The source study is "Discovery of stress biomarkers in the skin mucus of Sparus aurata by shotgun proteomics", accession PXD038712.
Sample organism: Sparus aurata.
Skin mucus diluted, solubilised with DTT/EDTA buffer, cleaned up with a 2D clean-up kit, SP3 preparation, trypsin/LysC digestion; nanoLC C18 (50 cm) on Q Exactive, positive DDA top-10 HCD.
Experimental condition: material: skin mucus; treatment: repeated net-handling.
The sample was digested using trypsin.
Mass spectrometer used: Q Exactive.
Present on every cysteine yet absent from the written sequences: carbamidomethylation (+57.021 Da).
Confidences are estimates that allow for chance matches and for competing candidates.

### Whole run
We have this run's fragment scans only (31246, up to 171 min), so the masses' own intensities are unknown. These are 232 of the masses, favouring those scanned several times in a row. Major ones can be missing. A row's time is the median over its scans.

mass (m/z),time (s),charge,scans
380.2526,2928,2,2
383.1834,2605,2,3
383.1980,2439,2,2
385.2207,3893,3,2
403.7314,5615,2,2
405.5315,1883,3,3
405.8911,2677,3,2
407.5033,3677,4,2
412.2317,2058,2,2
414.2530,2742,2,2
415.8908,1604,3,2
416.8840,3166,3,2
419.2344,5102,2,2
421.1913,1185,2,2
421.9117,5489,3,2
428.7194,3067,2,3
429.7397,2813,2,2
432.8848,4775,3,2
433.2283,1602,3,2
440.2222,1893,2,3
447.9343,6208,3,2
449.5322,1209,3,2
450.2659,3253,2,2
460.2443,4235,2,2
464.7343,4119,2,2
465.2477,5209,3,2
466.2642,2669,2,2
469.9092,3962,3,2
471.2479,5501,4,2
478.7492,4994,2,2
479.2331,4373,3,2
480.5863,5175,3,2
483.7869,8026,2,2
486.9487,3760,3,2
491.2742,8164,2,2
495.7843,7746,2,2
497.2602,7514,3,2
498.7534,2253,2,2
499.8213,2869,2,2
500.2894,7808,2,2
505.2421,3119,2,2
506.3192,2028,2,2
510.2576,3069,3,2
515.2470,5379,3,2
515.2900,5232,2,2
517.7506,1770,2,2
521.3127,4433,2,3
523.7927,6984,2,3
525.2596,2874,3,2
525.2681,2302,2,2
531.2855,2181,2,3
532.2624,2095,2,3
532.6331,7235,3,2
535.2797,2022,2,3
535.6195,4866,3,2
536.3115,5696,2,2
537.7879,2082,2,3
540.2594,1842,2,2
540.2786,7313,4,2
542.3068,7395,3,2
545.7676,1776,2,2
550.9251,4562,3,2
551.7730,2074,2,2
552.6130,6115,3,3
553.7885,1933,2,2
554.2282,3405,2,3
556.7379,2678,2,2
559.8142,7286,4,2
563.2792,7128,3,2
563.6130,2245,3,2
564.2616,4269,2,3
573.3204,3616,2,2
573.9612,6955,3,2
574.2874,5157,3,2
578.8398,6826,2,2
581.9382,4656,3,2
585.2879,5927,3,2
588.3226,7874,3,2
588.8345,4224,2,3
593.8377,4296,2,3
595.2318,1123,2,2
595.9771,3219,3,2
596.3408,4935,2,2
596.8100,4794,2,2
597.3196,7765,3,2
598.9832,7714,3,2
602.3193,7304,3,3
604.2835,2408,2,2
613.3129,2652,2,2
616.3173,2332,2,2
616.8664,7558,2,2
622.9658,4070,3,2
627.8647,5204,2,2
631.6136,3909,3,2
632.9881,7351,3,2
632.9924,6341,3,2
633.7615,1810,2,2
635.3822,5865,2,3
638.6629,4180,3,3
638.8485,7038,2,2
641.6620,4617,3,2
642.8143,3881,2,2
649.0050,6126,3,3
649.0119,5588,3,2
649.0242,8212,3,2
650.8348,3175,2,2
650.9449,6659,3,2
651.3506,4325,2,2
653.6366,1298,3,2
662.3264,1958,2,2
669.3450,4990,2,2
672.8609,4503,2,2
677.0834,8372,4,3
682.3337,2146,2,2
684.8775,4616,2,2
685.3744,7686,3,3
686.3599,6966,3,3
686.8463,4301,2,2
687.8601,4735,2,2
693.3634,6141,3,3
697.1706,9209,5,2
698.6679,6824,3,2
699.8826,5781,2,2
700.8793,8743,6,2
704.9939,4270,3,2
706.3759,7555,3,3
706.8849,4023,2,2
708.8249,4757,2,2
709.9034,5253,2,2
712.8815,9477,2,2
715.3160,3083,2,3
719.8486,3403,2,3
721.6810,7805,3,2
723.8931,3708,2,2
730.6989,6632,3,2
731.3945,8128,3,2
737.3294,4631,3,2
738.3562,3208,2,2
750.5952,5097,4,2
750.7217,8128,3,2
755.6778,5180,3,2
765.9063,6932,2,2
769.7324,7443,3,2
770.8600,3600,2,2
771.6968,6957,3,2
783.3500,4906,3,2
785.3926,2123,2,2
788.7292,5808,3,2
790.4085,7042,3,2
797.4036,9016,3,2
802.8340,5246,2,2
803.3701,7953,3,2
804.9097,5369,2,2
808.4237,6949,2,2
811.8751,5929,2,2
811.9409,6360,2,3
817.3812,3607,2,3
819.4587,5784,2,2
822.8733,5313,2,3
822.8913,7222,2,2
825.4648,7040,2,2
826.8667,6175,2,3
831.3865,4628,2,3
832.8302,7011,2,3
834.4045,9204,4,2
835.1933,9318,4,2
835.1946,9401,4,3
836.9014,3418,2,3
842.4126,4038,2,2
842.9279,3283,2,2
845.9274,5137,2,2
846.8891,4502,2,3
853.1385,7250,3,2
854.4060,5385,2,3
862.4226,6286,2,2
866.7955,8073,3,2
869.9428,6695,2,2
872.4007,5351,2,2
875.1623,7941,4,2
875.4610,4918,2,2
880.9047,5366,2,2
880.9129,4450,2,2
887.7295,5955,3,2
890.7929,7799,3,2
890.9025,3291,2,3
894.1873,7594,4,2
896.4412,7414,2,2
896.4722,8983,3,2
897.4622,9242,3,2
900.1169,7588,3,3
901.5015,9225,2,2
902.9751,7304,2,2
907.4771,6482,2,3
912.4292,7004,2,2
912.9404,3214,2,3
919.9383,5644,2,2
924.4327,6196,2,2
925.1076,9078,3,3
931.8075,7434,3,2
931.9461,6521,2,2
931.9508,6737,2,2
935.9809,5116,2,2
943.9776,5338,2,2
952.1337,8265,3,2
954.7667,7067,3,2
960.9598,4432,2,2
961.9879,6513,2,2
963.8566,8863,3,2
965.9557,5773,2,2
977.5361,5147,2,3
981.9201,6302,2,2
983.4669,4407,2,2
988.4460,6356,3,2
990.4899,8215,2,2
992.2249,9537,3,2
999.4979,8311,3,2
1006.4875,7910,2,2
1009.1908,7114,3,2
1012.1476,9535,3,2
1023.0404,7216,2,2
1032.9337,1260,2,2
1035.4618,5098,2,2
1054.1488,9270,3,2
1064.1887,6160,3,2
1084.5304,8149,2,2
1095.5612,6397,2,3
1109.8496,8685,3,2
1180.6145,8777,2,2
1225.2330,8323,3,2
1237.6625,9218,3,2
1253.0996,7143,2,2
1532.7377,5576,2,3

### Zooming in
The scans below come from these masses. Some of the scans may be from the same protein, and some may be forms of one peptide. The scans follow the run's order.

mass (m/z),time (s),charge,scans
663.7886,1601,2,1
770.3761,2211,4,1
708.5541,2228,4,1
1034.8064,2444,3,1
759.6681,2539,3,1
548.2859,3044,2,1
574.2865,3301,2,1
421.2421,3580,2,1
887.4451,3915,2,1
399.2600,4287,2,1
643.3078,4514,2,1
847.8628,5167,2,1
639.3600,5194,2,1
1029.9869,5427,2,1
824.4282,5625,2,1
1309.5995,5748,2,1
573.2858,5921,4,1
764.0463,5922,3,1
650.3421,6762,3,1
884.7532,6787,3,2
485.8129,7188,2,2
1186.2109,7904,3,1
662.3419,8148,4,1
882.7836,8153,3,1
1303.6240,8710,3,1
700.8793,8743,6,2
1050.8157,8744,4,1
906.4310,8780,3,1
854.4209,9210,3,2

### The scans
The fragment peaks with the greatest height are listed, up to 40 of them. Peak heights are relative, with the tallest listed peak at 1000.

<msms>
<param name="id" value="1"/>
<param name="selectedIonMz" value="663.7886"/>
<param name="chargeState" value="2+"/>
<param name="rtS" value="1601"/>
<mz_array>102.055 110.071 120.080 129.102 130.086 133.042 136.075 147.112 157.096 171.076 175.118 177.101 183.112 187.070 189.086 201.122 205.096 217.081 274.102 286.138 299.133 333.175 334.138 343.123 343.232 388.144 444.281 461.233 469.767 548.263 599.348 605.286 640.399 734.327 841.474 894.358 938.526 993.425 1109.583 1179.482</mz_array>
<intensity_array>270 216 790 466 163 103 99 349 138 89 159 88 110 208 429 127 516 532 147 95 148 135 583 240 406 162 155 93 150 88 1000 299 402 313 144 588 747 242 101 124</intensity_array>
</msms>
Candidate peptides:
#1 FGEVCEGSQGEK | 90%
Peak labels: 147.112 [y1], 333.175 [y3], 461.233 [y4], 548.263 [y5], 605.286 [y6], 734.327 [y7], 894.358 [y8], 993.425 [y9], 1179.482 [y11], 205.096 [b2], 334.138 [b3], 129.102 [y1-H2O], 130.086 [y1-NH3], 177.101 [a2], 274.102 [int(EGS)], 286.138 [int(GEV)], 102.055 [E immonium], 120.080 [F immonium], 133.042 [C(cam) immonium]

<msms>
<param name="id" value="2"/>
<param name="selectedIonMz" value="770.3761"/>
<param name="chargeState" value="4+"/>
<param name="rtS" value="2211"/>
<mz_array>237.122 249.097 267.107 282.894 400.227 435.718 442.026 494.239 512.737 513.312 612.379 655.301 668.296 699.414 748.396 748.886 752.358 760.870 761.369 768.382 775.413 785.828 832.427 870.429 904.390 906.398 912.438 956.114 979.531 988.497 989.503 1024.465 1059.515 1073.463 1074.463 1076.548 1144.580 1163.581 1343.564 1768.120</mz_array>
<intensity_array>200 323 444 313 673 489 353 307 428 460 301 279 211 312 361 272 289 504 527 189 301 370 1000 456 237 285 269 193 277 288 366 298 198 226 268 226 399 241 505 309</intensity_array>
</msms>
Candidate peptides:
#1 VPPPSQESQSHKDENTTTQSSNSVLPQR | 60%
Peak labels: 400.227 [y3], 513.312 [y4], 612.379 [y5], 699.414 [y6], 655.301 [b18^3]

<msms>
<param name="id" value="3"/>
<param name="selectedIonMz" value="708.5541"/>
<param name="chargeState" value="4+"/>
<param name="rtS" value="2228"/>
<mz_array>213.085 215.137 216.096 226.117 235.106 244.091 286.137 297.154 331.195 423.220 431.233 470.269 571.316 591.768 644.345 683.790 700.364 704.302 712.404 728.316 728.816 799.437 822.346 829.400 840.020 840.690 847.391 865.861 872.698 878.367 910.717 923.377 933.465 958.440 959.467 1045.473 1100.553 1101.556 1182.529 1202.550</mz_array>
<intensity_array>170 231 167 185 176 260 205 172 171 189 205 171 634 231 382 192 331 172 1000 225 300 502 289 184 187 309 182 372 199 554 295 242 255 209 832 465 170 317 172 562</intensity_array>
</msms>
Candidate peptides:
#1 TPDSGRDSVADSGMGSEHSEEEPTTPR | 99%
Peak labels: 571.316 [y5], 700.364 [y6], 829.400 [y7], 958.440 [y8], 1045.473 [y9], 1182.529 [y10], 591.768 [y10^2], 728.316 [y13^2], 822.346 [y15^2], 865.861 [y16^2], 923.377 [y17^2], 840.020 [y24^3], 878.367 [y25^3], 910.717 [y26^3], 286.137 [a3], 728.816 [y13^2 iso1]

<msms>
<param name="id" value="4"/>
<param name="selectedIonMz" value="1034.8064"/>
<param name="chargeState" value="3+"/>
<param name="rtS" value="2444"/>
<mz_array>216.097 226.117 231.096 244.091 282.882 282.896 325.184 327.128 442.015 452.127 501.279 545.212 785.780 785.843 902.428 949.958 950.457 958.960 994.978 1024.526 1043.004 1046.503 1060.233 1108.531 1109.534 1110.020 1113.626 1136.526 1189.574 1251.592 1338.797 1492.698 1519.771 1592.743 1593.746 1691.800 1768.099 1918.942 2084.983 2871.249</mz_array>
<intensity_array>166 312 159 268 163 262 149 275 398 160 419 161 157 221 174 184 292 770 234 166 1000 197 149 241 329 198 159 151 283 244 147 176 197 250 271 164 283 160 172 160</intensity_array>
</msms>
Candidate peptides:
#1 NETEQGNNMPAPQVTSSQSSLSSHQTTNK | 90%
Peak labels: 902.428 [y8], 1189.574 [y11], 1592.743 [y15], 1691.800 [y16], 958.960 [y18^2], 2084.983 [y20], 1043.004 [y20^2], 1108.531 [y21^2], 244.091 [b2], 949.958 [y18-H2O^2], 950.457 [y18-NH3^2], 327.128 [b3-H2O], 216.097 [a2], 226.117 [int(PQ)], 231.096 [int(ET)], 325.184 [int(PQV)], 1593.746 [y15 iso1]

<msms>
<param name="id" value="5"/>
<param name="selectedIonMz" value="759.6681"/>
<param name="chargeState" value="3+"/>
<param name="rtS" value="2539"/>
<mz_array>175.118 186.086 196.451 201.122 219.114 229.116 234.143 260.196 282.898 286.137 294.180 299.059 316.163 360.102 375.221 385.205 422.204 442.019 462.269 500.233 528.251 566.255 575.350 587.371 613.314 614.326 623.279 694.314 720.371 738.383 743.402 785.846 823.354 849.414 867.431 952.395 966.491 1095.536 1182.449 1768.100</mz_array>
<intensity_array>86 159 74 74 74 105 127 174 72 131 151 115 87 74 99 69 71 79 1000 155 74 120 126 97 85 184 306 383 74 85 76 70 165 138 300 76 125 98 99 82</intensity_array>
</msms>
Candidate peptides:
#1 ENQRPLEVEDDEEAGGSGMSK | 99%
Peak labels: 234.143 [y2], 422.204 [y4], 566.255 [y6], 623.279 [y7], 694.314 [y8], 823.354 [y9], 952.395 [y10], 1182.449 [y12], 528.251 [b4], 738.383 [b6], 867.431 [b7], 966.491 [b8], 1095.536 [b9], 720.371 [b6-H2O], 849.414 [b7-H2O], 186.086 [int(AGG)], 360.102 [int(EDD)]

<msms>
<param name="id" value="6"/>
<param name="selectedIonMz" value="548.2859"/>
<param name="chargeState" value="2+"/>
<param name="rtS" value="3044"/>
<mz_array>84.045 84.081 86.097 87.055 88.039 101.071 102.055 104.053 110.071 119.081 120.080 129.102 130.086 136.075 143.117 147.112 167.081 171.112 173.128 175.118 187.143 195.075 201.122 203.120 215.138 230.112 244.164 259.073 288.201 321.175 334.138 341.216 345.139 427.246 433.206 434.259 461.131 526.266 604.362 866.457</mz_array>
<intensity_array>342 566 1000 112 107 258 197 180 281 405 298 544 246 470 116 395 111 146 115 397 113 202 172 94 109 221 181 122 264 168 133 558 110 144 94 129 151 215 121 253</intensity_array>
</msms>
Candidate peptides:
#1 TQDFAVISSK | 99%
Peak labels: 147.112 [y1], 321.175 [y3], 434.259 [y4], 604.362 [y6], 866.457 [y8], 230.112 [b2], 345.139 [b3], 129.102 [y1-H2O], 130.086 [y1-NH3], 334.138 [int(DFA)], 433.206 [int(DFAV)], 84.045 [Q-NH3 immonium], 84.081 [K-NH3 immonium], 86.097 [L/I immonium], 88.039 [D immonium], 101.071 [Q immonium], 120.080 [F immonium]

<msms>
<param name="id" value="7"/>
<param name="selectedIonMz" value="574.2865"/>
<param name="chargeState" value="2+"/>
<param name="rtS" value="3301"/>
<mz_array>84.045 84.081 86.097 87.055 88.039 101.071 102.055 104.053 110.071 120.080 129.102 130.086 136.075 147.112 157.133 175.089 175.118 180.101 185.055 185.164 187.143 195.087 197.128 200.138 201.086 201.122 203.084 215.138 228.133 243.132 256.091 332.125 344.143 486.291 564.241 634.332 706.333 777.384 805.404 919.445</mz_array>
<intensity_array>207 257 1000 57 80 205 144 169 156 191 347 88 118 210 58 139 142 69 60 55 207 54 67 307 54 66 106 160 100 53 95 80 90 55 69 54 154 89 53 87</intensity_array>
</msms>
Candidate peptides:
#1 MAEIQAELDK | 90%
Peak labels: 147.112 [y1], 203.084 [b2], 332.125 [b3], 129.102 [y1-H2O], 130.086 [y1-NH3], 175.089 [a2], 84.045 [E-H2O immonium], 84.081 [K-NH3 immonium], 86.097 [L/I immonium], 88.039 [D immonium], 101.071 [Q immonium], 102.055 [E immonium], 104.053 [M immonium]

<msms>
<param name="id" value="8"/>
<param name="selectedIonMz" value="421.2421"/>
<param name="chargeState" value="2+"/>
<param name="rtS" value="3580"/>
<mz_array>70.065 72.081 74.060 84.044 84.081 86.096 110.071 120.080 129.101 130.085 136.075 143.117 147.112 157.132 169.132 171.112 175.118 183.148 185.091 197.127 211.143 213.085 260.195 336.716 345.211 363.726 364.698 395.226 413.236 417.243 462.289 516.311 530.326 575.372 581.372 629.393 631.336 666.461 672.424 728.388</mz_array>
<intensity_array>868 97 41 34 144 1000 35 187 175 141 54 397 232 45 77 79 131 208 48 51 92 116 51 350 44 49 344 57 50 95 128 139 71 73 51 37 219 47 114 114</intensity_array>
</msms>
Candidate peptides:
#1 LPDVLER | 98%
Peak labels: 175.118 [y1], 417.243 [y3], 516.311 [y4], 631.336 [y5], 728.388 [y6], 364.698 [y6^2], 211.143 [b2], 183.148 [a2], 185.091 [int(PD-CO)], 213.085 [int(PD)], 70.065 [P immonium], 72.081 [V immonium], 84.044 [E-H2O immonium], 86.096 [L/I immonium]

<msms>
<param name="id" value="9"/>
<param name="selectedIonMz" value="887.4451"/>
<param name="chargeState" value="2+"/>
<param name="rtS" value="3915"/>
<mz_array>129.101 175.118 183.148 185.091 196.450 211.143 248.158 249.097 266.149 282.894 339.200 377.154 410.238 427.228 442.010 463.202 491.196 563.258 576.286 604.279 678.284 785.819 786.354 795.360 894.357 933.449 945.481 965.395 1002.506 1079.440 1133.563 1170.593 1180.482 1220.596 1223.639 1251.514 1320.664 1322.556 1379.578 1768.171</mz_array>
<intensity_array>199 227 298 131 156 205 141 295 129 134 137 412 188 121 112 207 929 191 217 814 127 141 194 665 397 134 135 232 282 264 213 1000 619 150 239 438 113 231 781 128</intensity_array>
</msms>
Candidate peptides:
#1 [Gln->pyro-Glu]-QHQNLPAGPGSDVIETK | 90%
Peak labels: 248.158 [y2], 945.481 [y9], 1002.506 [y10], 1170.593 [y12], 249.097 [b2], 377.154 [b3], 491.196 [b4], 604.279 [b5], 129.101 [y1-H2O], 463.202 [a4], 576.286 [a5], 339.200 [int(LPAG)]
Probable second peptide in the scan: VSPLGAATNASEDQMER, 2+, precursor 888.41. Ions: 175.118 [y1], 563.258 [y4], 678.284 [y5], 894.357 [y7], 965.395 [y8], 1079.440 [y9], 1180.482 [y10], 1251.514 [y11], 1322.556 [y12], 1379.578 [y13]

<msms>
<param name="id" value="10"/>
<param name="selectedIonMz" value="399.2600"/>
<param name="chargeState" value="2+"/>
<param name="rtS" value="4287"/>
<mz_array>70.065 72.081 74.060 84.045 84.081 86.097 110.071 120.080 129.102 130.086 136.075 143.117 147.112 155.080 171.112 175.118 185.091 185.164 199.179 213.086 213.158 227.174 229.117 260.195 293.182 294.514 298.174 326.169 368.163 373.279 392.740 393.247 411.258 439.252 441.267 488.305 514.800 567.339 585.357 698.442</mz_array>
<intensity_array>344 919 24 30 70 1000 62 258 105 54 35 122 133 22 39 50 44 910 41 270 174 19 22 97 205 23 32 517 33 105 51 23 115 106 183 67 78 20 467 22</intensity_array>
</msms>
Candidate peptides:
#1 VLPDLIK | 99%
Peak labels: 147.112 [y1], 260.195 [y2], 373.279 [y3], 488.305 [y4], 585.357 [y5], 293.182 [y5^2], 698.442 [y6], 213.158 [b2], 129.102 [y1-H2O], 130.086 [y1-NH3], 185.164 [a2], 185.091 [int(PD-CO)], 199.179 [int(LI-CO)], 213.086 [int(PD)], 227.174 [int(LI)], 229.117 [int(DL)], 326.169 [int(LPD)], 439.252 [int(LPDL)], 70.065 [P immonium], 72.081 [V immonium], 84.081 [K-NH3 immonium], 86.097 [L/I immonium]

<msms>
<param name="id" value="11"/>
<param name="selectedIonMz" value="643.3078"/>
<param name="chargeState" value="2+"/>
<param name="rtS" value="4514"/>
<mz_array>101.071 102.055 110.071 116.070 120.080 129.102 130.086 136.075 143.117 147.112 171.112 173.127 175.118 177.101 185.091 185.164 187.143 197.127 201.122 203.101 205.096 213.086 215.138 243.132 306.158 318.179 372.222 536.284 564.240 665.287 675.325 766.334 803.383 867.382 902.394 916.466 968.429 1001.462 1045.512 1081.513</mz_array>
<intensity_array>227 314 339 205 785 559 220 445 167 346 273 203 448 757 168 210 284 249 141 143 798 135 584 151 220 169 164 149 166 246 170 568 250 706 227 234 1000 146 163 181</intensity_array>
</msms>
Candidate peptides:
#1 GFLTTTTEEMR | 99%
Peak labels: 175.118 [y1], 306.158 [y2], 564.240 [y4], 665.287 [y5], 766.334 [y6], 867.382 [y7], 968.429 [y8], 1081.513 [y9], 205.096 [b2], 318.179 [b3], 177.101 [a2], 185.091 [int(TT-H2O)], 187.143 [int(LT-CO)], 197.127 [int(LT-H2O)], 203.101 [int(TT)], 215.138 [int(LT)], 102.055 [E immonium], 120.080 [F immonium]

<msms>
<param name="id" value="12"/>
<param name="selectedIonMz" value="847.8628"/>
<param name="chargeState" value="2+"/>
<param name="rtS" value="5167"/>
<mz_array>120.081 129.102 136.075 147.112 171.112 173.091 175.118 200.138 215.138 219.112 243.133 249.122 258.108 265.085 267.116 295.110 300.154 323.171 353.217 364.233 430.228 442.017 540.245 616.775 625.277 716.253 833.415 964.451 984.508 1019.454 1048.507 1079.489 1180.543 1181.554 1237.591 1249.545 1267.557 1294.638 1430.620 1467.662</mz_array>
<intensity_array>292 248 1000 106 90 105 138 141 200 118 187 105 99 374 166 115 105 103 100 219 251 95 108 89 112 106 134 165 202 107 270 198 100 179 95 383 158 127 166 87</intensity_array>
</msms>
Candidate peptides:
#1 LLHPEGEGMDTSYMD | 90%
Peak labels: 265.085 [y2], 364.233 [b3], 833.415 [b8], 964.451 [b9], 1079.489 [b10], 540.245 [b10^2], 1267.557 [b12], 1430.620 [b13], 1249.545 [b12-H2O], 625.277 [b12-H2O^2], 267.116 [int(YM-CO)], 295.110 [int(YM)], 136.075 [Y immonium]

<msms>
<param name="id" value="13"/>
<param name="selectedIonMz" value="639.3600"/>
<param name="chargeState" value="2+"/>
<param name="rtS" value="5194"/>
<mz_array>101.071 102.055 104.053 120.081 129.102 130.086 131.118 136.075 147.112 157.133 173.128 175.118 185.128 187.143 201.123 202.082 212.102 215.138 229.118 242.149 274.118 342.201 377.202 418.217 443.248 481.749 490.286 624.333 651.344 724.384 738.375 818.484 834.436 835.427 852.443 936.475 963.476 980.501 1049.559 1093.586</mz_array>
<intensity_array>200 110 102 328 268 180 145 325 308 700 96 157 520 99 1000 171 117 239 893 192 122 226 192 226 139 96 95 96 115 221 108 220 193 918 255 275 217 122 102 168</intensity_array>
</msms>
Candidate peptides:
#1 AILQQSFLTEK | 99%
Peak labels: 147.112 [y1], 377.202 [y3], 490.286 [y4], 724.384 [y6], 852.443 [y7], 980.501 [y8], 1093.586 [y9], 185.128 [b2], 129.102 [y1-H2O], 130.086 [y1-NH3], 834.436 [y7-H2O], 963.476 [y8-NH3], 481.749 [y8-H2O^2], 624.333 [b6-NH3], 157.133 [a2], 187.143 [int(LT-CO)], 215.138 [int(LT)], 242.149 [int(LQ)], 101.071 [Q immonium], 102.055 [E immonium], 120.081 [F immonium]
Probable second peptide in the scan: DLLTPNTFQTK, 2+, precursor 639.34. Ions: 229.118 [b2], 342.201 [b3], 443.248 [b4], 738.375 [y6], 835.427 [y7], 936.475 [y8], 1049.559 [y9]

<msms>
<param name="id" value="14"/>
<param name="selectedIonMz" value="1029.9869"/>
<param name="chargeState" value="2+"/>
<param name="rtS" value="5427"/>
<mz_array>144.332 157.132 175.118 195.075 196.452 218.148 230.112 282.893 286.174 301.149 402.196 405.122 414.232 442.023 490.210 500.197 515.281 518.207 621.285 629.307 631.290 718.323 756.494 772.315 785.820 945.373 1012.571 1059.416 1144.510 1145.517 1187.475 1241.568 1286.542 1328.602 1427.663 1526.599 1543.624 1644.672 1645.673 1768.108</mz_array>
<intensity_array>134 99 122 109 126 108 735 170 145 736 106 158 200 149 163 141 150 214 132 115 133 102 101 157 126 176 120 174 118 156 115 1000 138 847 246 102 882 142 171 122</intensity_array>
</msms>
Candidate peptides:
#1 SDSDLLVSPPSEEEGGLGNR picked at isotope +1 | 90%
Peak labels: 175.118 [y1], 1144.510 [y11], 1241.568 [y12], 621.285 [y12^2], 1328.602 [y13], 1427.663 [y14], 405.122 [b4], 518.207 [b5], 631.290 [b6], 500.197 [b5-H2O], 490.210 [a5], 1145.517 [y11 iso1]

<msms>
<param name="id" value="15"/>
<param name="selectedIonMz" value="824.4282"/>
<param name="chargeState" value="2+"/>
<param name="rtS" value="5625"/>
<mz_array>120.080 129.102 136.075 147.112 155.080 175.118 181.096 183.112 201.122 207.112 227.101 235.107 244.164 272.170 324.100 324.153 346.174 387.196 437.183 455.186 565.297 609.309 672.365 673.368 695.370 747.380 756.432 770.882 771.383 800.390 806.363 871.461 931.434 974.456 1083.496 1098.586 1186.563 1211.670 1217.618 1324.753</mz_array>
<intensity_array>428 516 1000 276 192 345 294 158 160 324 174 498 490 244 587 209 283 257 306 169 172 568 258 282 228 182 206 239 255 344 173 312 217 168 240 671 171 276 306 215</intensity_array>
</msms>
Candidate peptides:
#1 YCLINIDIQKPDR | 99%
Peak labels: 175.118 [y1], 387.196 [y3], 756.432 [y6], 871.461 [y7], 1098.586 [y9], 1211.670 [y10], 1324.753 [y11], 324.100 [b2], 437.183 [b3], 136.075 [Y immonium]

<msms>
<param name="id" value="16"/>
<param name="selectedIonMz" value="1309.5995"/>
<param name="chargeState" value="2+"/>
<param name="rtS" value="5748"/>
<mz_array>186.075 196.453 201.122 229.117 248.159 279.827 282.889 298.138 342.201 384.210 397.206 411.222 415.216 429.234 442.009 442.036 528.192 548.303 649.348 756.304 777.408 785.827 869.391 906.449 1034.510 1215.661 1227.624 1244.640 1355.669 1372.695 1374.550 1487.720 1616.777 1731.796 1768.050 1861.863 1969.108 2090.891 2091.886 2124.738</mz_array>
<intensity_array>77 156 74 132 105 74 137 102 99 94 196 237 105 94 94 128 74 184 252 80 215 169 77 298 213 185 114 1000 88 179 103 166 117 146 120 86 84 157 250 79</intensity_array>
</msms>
Candidate peptides:
#1 LDLSVDDEDEDQPLQEQTNSVTK | 99%
Peak labels: 248.159 [y2], 548.303 [y5], 649.348 [y6], 777.408 [y7], 906.449 [y8], 1034.510 [y9], 1244.640 [y11], 1372.695 [y12], 1487.720 [y13], 1616.777 [y14], 1731.796 [y15], 2090.891 [y18], 229.117 [b2], 342.201 [b3], 429.234 [b4], 1374.550 [b12], 1227.624 [y11-NH3], 1355.669 [y12-NH3], 411.222 [b4-H2O], 869.391 [b8-H2O], 201.122 [a2], 415.216 [int(DLSV)], 2091.886 [y18 iso1]

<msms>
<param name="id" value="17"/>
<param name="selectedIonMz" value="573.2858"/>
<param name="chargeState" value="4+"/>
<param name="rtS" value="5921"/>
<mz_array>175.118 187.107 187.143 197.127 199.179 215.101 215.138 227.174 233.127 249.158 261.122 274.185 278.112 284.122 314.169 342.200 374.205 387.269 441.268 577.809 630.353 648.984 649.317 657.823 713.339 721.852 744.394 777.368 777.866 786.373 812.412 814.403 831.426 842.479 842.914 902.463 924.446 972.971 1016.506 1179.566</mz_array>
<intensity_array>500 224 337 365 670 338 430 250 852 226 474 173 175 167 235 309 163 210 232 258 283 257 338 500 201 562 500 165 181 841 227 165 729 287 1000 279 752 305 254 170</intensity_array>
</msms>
Candidate peptides:
#1 LTMPYLEQCSVRPQFHQR | 99%
Peak labels: 175.118 [y1], 812.412 [y6], 577.809 [y9^2], 657.823 [y10^2], 721.852 [y11^2], 786.373 [y12^2], 842.914 [y13^2], 924.446 [y14^2], 972.971 [y15^2], 648.984 [y15^3], 215.138 [b2], 649.317 [y10-NH3^2], 713.339 [y11-NH3^2], 777.368 [y12-H2O^2], 777.866 [y12-NH3^2], 197.127 [b2-H2O], 187.143 [a2], 187.107 [int(SV)], 233.127 [int(PY-CO)], 261.122 [int(PY)], 374.205 [int(PYL)]

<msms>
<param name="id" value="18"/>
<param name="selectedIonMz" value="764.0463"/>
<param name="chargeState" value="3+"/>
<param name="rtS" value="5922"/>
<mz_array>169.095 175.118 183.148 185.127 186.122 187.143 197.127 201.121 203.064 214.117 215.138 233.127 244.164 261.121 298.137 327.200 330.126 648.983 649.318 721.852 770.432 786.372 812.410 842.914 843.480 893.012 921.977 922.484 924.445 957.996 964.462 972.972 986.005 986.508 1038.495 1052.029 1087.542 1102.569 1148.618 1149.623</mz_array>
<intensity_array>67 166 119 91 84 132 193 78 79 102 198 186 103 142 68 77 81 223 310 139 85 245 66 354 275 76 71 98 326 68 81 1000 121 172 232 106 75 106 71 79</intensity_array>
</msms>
Same neutral mass as scan 17, in a different charge state and at about the same time. The peaks in common include that scan's y1, y6, y11^2, y12^2, y13^2, y14^2, y15^2 and y15^3.
Candidate peptides:
#1 LTMPYLEQCSVRPQFHQR | 90%
Peak labels: 175.118 [y1], 812.410 [y6], 721.852 [y11^2], 786.372 [y12^2], 842.914 [y13^2], 924.445 [y14^2], 972.972 [y15^2], 648.983 [y15^3], 1038.495 [y16^2], 215.138 [b2], 964.462 [y15-NH3^2], 197.127 [b2-H2O], 187.143 [a2], 233.127 [int(PY-CO)], 261.121 [int(PY)], 649.318 [y15^3 iso1]

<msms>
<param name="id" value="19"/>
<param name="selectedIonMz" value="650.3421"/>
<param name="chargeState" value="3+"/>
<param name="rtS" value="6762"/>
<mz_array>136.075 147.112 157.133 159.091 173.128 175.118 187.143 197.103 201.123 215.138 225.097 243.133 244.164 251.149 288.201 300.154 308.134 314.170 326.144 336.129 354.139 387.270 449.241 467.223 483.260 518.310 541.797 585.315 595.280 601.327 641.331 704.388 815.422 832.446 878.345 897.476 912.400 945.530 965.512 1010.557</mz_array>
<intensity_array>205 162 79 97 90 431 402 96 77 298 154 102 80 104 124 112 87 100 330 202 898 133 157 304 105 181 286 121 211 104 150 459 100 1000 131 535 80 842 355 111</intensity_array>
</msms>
Candidate peptides:
#1 AALGSGLDGEIPNLHLTDR | 60%
Peak labels: 175.118 [y1], 641.331 [y5], 965.512 [y8], 483.260 [y8^2]

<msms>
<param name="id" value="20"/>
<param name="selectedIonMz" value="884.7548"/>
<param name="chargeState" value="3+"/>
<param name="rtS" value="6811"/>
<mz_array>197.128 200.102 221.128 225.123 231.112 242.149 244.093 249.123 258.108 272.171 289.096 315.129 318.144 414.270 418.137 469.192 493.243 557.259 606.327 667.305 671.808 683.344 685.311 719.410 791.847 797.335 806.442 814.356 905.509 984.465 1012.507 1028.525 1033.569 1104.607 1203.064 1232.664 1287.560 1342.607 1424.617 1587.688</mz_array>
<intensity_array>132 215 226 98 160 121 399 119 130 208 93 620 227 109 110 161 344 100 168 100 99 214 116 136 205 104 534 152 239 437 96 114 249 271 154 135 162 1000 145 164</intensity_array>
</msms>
Candidate peptides:
#1 FTSFTTPGIIYHCDLSEPNAEPR | 90%
Peak labels: 272.171 [y2], 683.344 [y6], 1012.507 [y9], 1287.560 [y11], 1424.617 [y12], 1587.688 [y13], 984.465 [y17^2], 249.123 [b2], 685.311 [b6], 231.112 [b2-H2O], 318.144 [b3-H2O], 667.305 [b6-H2O], 221.128 [a2], 315.129 [int(NAE)]

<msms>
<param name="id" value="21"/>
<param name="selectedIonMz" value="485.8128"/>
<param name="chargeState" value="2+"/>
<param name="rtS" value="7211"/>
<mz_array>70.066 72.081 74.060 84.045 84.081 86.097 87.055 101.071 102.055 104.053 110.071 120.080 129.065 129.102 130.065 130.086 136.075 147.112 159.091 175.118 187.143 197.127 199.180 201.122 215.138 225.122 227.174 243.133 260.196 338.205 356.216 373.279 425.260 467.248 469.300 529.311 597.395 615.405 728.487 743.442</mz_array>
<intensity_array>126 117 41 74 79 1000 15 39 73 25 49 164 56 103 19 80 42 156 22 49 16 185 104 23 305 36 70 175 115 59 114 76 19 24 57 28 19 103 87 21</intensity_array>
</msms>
Candidate peptides:
#1 EILEILIK | 99%
Peak labels: 147.112 [y1], 260.196 [y2], 373.279 [y3], 615.405 [y5], 728.487 [y6], 243.133 [b2], 356.216 [b3], 129.102 [y1-H2O], 130.086 [y1-NH3], 597.395 [y5-H2O], 225.122 [b2-H2O], 338.205 [b3-H2O], 467.248 [b4-H2O], 102.055 [a1], 215.138 [a2], 199.180 [int(IL-CO)], 227.174 [int(IL)], 469.300 [int(ILEI)], 84.045 [E-H2O immonium], 84.081 [K-NH3 immonium], 86.097 [L/I immonium]

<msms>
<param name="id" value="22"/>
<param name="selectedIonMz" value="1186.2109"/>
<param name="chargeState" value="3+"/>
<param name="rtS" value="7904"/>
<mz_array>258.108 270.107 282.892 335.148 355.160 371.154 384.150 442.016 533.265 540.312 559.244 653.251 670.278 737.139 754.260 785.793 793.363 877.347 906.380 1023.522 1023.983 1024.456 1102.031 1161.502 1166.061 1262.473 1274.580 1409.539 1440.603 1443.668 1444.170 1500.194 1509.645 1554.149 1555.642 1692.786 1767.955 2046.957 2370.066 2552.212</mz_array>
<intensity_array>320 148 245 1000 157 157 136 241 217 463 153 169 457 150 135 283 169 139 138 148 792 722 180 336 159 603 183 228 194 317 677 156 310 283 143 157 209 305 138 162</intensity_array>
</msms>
Candidate peptides:
#1 APGDNSQPSQDQGAGVPEQFTGLLHGSSPVFDCR picked at isotope +1 | 85%
Peak labels: 335.148 [y2], 793.363 [y6], 1024.456 [y9], 1161.502 [y10], 1274.580 [y11], 2046.957 [y18], 1023.983 [y18^2], 1102.031 [y20^2], 1166.061 [y22^2], 1443.668 [y27^2], 670.278 [b7], 1509.645 [b16], 653.251 [b7-NH3], 258.108 [int(EQ)], 270.107 [int(PGD)], 355.160 [int(PEQ)], 384.150 [int(PGDN)], 1444.170 [y27^2 iso1]

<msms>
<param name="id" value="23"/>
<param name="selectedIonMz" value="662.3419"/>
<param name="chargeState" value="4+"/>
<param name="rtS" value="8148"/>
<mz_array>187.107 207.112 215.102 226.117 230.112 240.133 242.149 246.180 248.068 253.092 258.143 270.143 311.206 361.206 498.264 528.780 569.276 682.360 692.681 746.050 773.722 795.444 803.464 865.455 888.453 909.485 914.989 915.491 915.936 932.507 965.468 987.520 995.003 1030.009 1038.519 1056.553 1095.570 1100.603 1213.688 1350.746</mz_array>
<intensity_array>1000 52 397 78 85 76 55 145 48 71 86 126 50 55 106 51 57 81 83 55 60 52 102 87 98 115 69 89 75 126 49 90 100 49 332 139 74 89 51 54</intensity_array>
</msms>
Candidate peptides:
#1 DVLGSVSCVNQHHLLVNYLHDVK | 99%
Peak labels: 246.180 [y2], 361.206 [y3], 498.264 [y4], 888.453 [y7], 987.520 [y8], 1100.603 [y9], 1213.688 [y10], 1350.746 [y11], 865.455 [y14^2], 914.989 [y15^2], 995.003 [y16^2], 1038.519 [y17^2], 692.681 [y17^3], 773.722 [y20^3], 215.102 [b2], 1030.009 [y17-NH3^2], 187.107 [a2], 240.133 [int(LGS-H2O)], 248.068 [int(SC)], 253.092 [int(HD)], 258.143 [int(LGS)], 915.491 [y15^2 iso1]

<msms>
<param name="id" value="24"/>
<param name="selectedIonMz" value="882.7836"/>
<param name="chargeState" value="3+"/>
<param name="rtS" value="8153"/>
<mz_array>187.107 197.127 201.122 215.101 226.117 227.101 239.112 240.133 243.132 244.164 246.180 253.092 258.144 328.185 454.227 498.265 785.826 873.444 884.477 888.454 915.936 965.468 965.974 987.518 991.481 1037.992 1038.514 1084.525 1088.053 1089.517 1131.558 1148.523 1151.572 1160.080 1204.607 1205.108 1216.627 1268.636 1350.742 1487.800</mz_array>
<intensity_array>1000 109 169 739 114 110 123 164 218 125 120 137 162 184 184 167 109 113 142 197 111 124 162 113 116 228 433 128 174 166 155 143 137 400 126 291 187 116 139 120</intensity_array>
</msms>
Same neutral mass as scan 23, at another charge and at about the same time. Shared peaks include that scan's b2, y2, y4, y7, y8, y11 and y17^2.
Candidate peptides:
#1 DVLGSVSCVNQHHLLVNYLHDVK | 99%
Peak labels: 246.180 [y2], 498.265 [y4], 888.454 [y7], 987.518 [y8], 1350.742 [y11], 1487.800 [y12], 1038.514 [y17^2], 1088.053 [y18^2], 1131.558 [y19^2], 1160.080 [y20^2], 1216.627 [y21^2], 215.101 [b2], 328.185 [b3], 1151.572 [y20-NH3^2], 454.227 [b5-H2O], 187.107 [a2], 240.133 [int(LGS-H2O)], 253.092 [int(HD)], 258.144 [int(LGS)]

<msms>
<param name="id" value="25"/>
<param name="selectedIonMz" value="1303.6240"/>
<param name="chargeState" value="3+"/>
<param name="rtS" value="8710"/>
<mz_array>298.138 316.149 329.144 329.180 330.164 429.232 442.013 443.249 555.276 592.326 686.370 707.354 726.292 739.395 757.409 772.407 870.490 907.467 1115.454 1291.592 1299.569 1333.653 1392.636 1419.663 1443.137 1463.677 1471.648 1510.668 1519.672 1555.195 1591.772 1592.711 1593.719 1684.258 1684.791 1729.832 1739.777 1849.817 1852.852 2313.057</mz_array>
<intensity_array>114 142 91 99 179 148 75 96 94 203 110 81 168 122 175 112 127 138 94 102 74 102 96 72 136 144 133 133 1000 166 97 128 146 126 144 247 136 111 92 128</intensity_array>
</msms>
Candidate peptides:
#1 VSELISGLAPGPEEESPYEALFEATSCHSLDSLTSGK picked at isotope +1 | 90%
Peak labels: 592.326 [y6], 707.354 [y7], 907.467 [y9], 1291.592 [y12], 1392.636 [y13], 1463.677 [y14], 1592.711 [y15], 1739.777 [y16], 1852.852 [y17], 2313.057 [y21], 1519.672 [y28^2], 1555.195 [y29^2], 316.149 [b3], 429.232 [b4], 686.370 [b7], 870.490 [b9], 1510.668 [y28-H2O^2], 298.138 [b3-H2O], 329.180 [int(SGLA)], 330.164 [int(SEL)], 443.249 [int(SELI)], 1593.719 [y15 iso1]

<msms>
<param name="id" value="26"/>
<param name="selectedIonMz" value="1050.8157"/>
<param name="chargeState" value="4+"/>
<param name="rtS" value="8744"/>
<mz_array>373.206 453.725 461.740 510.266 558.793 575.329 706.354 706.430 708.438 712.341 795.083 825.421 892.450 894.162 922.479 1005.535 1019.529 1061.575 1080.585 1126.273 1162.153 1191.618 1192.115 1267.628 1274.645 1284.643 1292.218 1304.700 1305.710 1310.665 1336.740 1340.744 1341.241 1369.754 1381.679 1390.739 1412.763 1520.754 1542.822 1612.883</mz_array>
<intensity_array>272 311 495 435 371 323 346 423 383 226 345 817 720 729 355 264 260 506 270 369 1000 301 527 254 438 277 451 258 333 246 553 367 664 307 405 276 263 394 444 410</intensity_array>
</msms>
Candidate peptides:
#1 YSPLHNLPPPPYSGPPYPAVLLLTADHDDRVVPLHTLK | 90%
Peak labels: 708.438 [y6], 1162.153 [y21^2], 1292.218 [y23^2], 1340.744 [y24^2], 894.162 [y24^3], 1412.763 [y26^2], 1542.822 [y28^2], 712.341 [b6], 825.421 [b7], 922.479 [b8], 461.740 [b8^2], 1019.529 [b9], 510.266 [b9^2], 558.793 [b10^2], 1520.754 [b14], 575.329 [int(PLHNL)], 1341.241 [y24^2 iso1]

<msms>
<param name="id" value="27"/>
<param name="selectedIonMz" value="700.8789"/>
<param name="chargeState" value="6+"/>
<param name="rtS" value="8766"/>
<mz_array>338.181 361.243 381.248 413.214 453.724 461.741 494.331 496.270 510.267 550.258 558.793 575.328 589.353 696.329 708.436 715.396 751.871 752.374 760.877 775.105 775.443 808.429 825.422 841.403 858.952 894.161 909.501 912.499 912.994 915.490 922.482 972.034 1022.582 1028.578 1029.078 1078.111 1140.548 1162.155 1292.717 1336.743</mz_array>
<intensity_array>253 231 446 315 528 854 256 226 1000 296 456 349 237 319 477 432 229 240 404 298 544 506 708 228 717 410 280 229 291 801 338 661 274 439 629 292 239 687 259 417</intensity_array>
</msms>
Same neutral mass as scan 26, at another charge and at about the same time. The peaks in common include scan 26's b7, b8, b8^2, b9^2, b10^2, y6, y21^2 and y24^3.
Candidate peptides:
#1 YSPLHNLPPPPYSGPPYPAVLLLTADHDDRVVPLHTLK | 90%
Peak labels: 361.243 [y3], 708.436 [y6], 589.353 [y10^2], 1292.717 [y11], 715.396 [y12^2], 808.429 [y14^2], 858.952 [y15^2], 915.490 [y16^2], 972.034 [y17^2], 1028.578 [y18^2], 1078.111 [y19^2], 1162.155 [y21^2], 775.105 [y21^3], 894.161 [y24^3], 825.422 [b7], 413.214 [b7^2], 922.482 [b8], 461.741 [b8^2], 510.267 [b9^2], 558.793 [b10^2], 760.877 [b14^2], 751.871 [b14-H2O^2], 381.248 [int(PAVL)], 494.331 [int(PAVLL)], 575.328 [int(PLHNL)], 752.374 [b14-H2O^2 iso1], 775.443 [y21^3 iso1], 1029.078 [y18^2 iso1]

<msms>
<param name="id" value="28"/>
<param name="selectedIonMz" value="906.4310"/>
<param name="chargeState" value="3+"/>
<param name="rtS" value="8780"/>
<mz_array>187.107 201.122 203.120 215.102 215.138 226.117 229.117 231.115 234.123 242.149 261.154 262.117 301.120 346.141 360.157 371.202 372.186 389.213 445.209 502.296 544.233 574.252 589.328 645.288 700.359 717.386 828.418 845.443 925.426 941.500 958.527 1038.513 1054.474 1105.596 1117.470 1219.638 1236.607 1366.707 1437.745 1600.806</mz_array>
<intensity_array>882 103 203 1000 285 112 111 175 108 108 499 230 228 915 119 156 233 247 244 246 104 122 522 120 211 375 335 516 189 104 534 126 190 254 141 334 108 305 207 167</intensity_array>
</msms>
Candidate peptides:
#1 DVMVEANTQEYAFNFLQQSLQNK | 99%
Peak labels: 261.154 [y2], 389.213 [y3], 502.296 [y4], 589.328 [y5], 717.386 [y6], 845.443 [y7], 958.527 [y8], 1105.596 [y9], 1219.638 [y10], 1366.707 [y11], 1437.745 [y12], 1600.806 [y13], 215.102 [b2], 346.141 [b3], 445.209 [b4], 574.252 [b5], 645.288 [b6], 1117.470 [b10], 371.202 [y3-H2O], 372.186 [y3-NH3], 700.359 [y6-NH3], 828.418 [y7-NH3], 941.500 [y8-NH3], 187.107 [a2], 201.122 [int(SL)], 203.120 [int(VM-CO)], 229.117 [int(VE)], 231.115 [int(VM)], 234.123 [int(FN-CO)], 242.149 [int(LQ)], 262.117 [int(FN)], 360.157 [int(MVE)]

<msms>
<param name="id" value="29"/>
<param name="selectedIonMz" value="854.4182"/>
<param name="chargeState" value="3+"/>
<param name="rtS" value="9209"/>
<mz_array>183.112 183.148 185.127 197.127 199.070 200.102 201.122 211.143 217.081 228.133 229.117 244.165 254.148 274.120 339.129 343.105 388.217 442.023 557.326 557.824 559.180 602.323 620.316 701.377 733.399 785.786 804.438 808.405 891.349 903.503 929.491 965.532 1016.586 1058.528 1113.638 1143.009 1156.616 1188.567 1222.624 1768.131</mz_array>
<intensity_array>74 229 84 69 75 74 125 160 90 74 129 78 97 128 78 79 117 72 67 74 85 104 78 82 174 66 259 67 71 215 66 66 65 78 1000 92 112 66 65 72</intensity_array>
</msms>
Candidate peptides:
#1 [Acetyl]-ASCSESQVDLDTIPLVALNMSLR | 90%
Peak labels: 620.316 [y5], 733.399 [y6], 804.438 [y7], 903.503 [y8], 1016.586 [y9], 1113.638 [y10], 557.326 [y10^2], 891.349 [b8], 343.105 [b3-H2O], 559.180 [b5-H2O], 183.112 [int(SL-H2O)], 183.148 [int(IP-CO)], 185.127 [int(AL)], 199.070 [int(SE-H2O)], 201.122 [int(SL)], 211.143 [int(IP)], 217.081 [int(SE)], 228.133 [int(QV)], 229.117 [int(DL)], 557.824 [y10^2 iso1]

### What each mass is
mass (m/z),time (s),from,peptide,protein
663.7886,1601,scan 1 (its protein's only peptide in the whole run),FGEVCEGSQGEK,nlrc3l1 (rests on one peptide)
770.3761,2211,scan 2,VPPPSQESQSHKDENTTTQSSNSVLPQR (uncertain),"ANKS1A, if the peptide is right"
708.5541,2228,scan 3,TPDSGRDSVADSGMGSEHSEEEPTTPR,Myosin tail domain-containing protein (A0A671VLB5)
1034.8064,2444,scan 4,NETEQGNNMPAPQVTSSQSSLSSHQTTNK,Myosin tail domain-containing protein (A0A671VLB5)
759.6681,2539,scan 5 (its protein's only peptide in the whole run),ENQRPLEVEDDEEAGGSGMSK,PCLAF (rests on one peptide)
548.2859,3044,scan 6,TQDFAVISSK,COG7
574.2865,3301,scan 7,MAEIQAELDK,pleca
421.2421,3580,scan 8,LPDVLER,Prolyl endopeptidase (A0A671VWZ2)
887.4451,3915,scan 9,[Gln->pyro-Glu]-QHQNLPAGPGSDVIETK,ANKS1A
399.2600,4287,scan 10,VLPDLIK,GFPT1
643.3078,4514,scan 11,GFLTTTTEEMR,IPO4
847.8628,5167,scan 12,LLHPEGEGMDTSYMD,UBL4A
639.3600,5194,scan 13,AILQQSFLTEK,pleca
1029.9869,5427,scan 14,SDSDLLVSPPSEEEGGLGNR picked at isotope +1,ANKS1A
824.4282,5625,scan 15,YCLINIDIQKPDR,Prolyl endopeptidase (A0A671VWZ2)
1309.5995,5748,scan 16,LDLSVDDEDEDQPLQEQTNSVTK,Myosin tail domain-containing protein (A0A671VLB5)
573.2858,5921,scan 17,LTMPYLEQCSVRPQFHQR,Prolyl endopeptidase (A0A671VWZ2)
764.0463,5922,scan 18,LTMPYLEQCSVRPQFHQR,Prolyl endopeptidase (A0A671VWZ2)
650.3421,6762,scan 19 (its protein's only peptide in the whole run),AALGSGLDGEIPNLHLTDR (uncertain),"CNOT3, if the peptide is right (rests on one peptide)"
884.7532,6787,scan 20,FTSFTTPGIIYHCDLSEPNAEPR,Prolyl endopeptidase (A0A671VWZ2)
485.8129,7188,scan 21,EILEILIK,GFPT1
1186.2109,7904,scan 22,APGDNSQPSQDQGAGVPEQFTGLLHGSSPVFDCR picked at isotope +1,ANKS1A
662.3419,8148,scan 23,DVLGSVSCVNQHHLLVNYLHDVK,Prolyl endopeptidase (A0A671VWZ2)
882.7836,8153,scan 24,DVLGSVSCVNQHHLLVNYLHDVK,Prolyl endopeptidase (A0A671VWZ2)
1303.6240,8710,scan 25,VSELISGLAPGPEEESPYEALFEATSCHSLDSLTSGK picked at isotope +1,ANKS1A
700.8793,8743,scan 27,YSPLHNLPPPPYSGPPYPAVLLLTADHDDRVVPLHTLK,Prolyl endopeptidase (A0A671VWZ2)
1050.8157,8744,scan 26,YSPLHNLPPPPYSGPPYPAVLLLTADHDDRVVPLHTLK,Prolyl endopeptidase (A0A671VWZ2)
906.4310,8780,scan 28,DVMVEANTQEYAFNFLQQSLQNK,Myosin tail domain-containing protein (A0A671VLB5)
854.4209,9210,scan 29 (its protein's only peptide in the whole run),[Acetyl]-ASCSESQVDLDTIPLVALNMSLR,MYD88 (rests on one peptide)

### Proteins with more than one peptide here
- Scans 3, 4, 16 and 28: 4 peptides of Myosin tail domain-containing protein (LOC115593208, A0A671VLB5). These scans cover residues 216-244, 377-403, 675-697 and 1072-1094 of its 1095 residues.
- Scans 7 and 13: 2 peptides of Plectin (pleca, A0A671YRC3). These scans cover residues 1563-1572 and 2679-2689 of its 4731 residues.
- Scans 8, 15, 17, 18, 20, 23, 24, 26 and 27: 6 peptides of Prolyl endopeptidase (LOC115579481, A0A671VWZ2). These scans cover residues 49-66, 164-170, 311-323, 336-358, 398-420 and 614-651 of its 710 residues.
- Scans 9, 14, 22 and 25: 4 peptides of Ankyrin repeat and sterile alpha motif domain containing 1A (ANKS1A, A0A671Y574). These scans cover residues 353-389, 508-541, 631-650 and 1086-1102 of its 1150 residues. Scan 2 may belong here too.
- Scans 10 and 21: 2 peptides of glutamine--fructose-6-phosphate transaminase (isomerizing) (GFPT1, A0A671UJ77). These scans cover residues 18-25 and 513-519 of its 682 residues.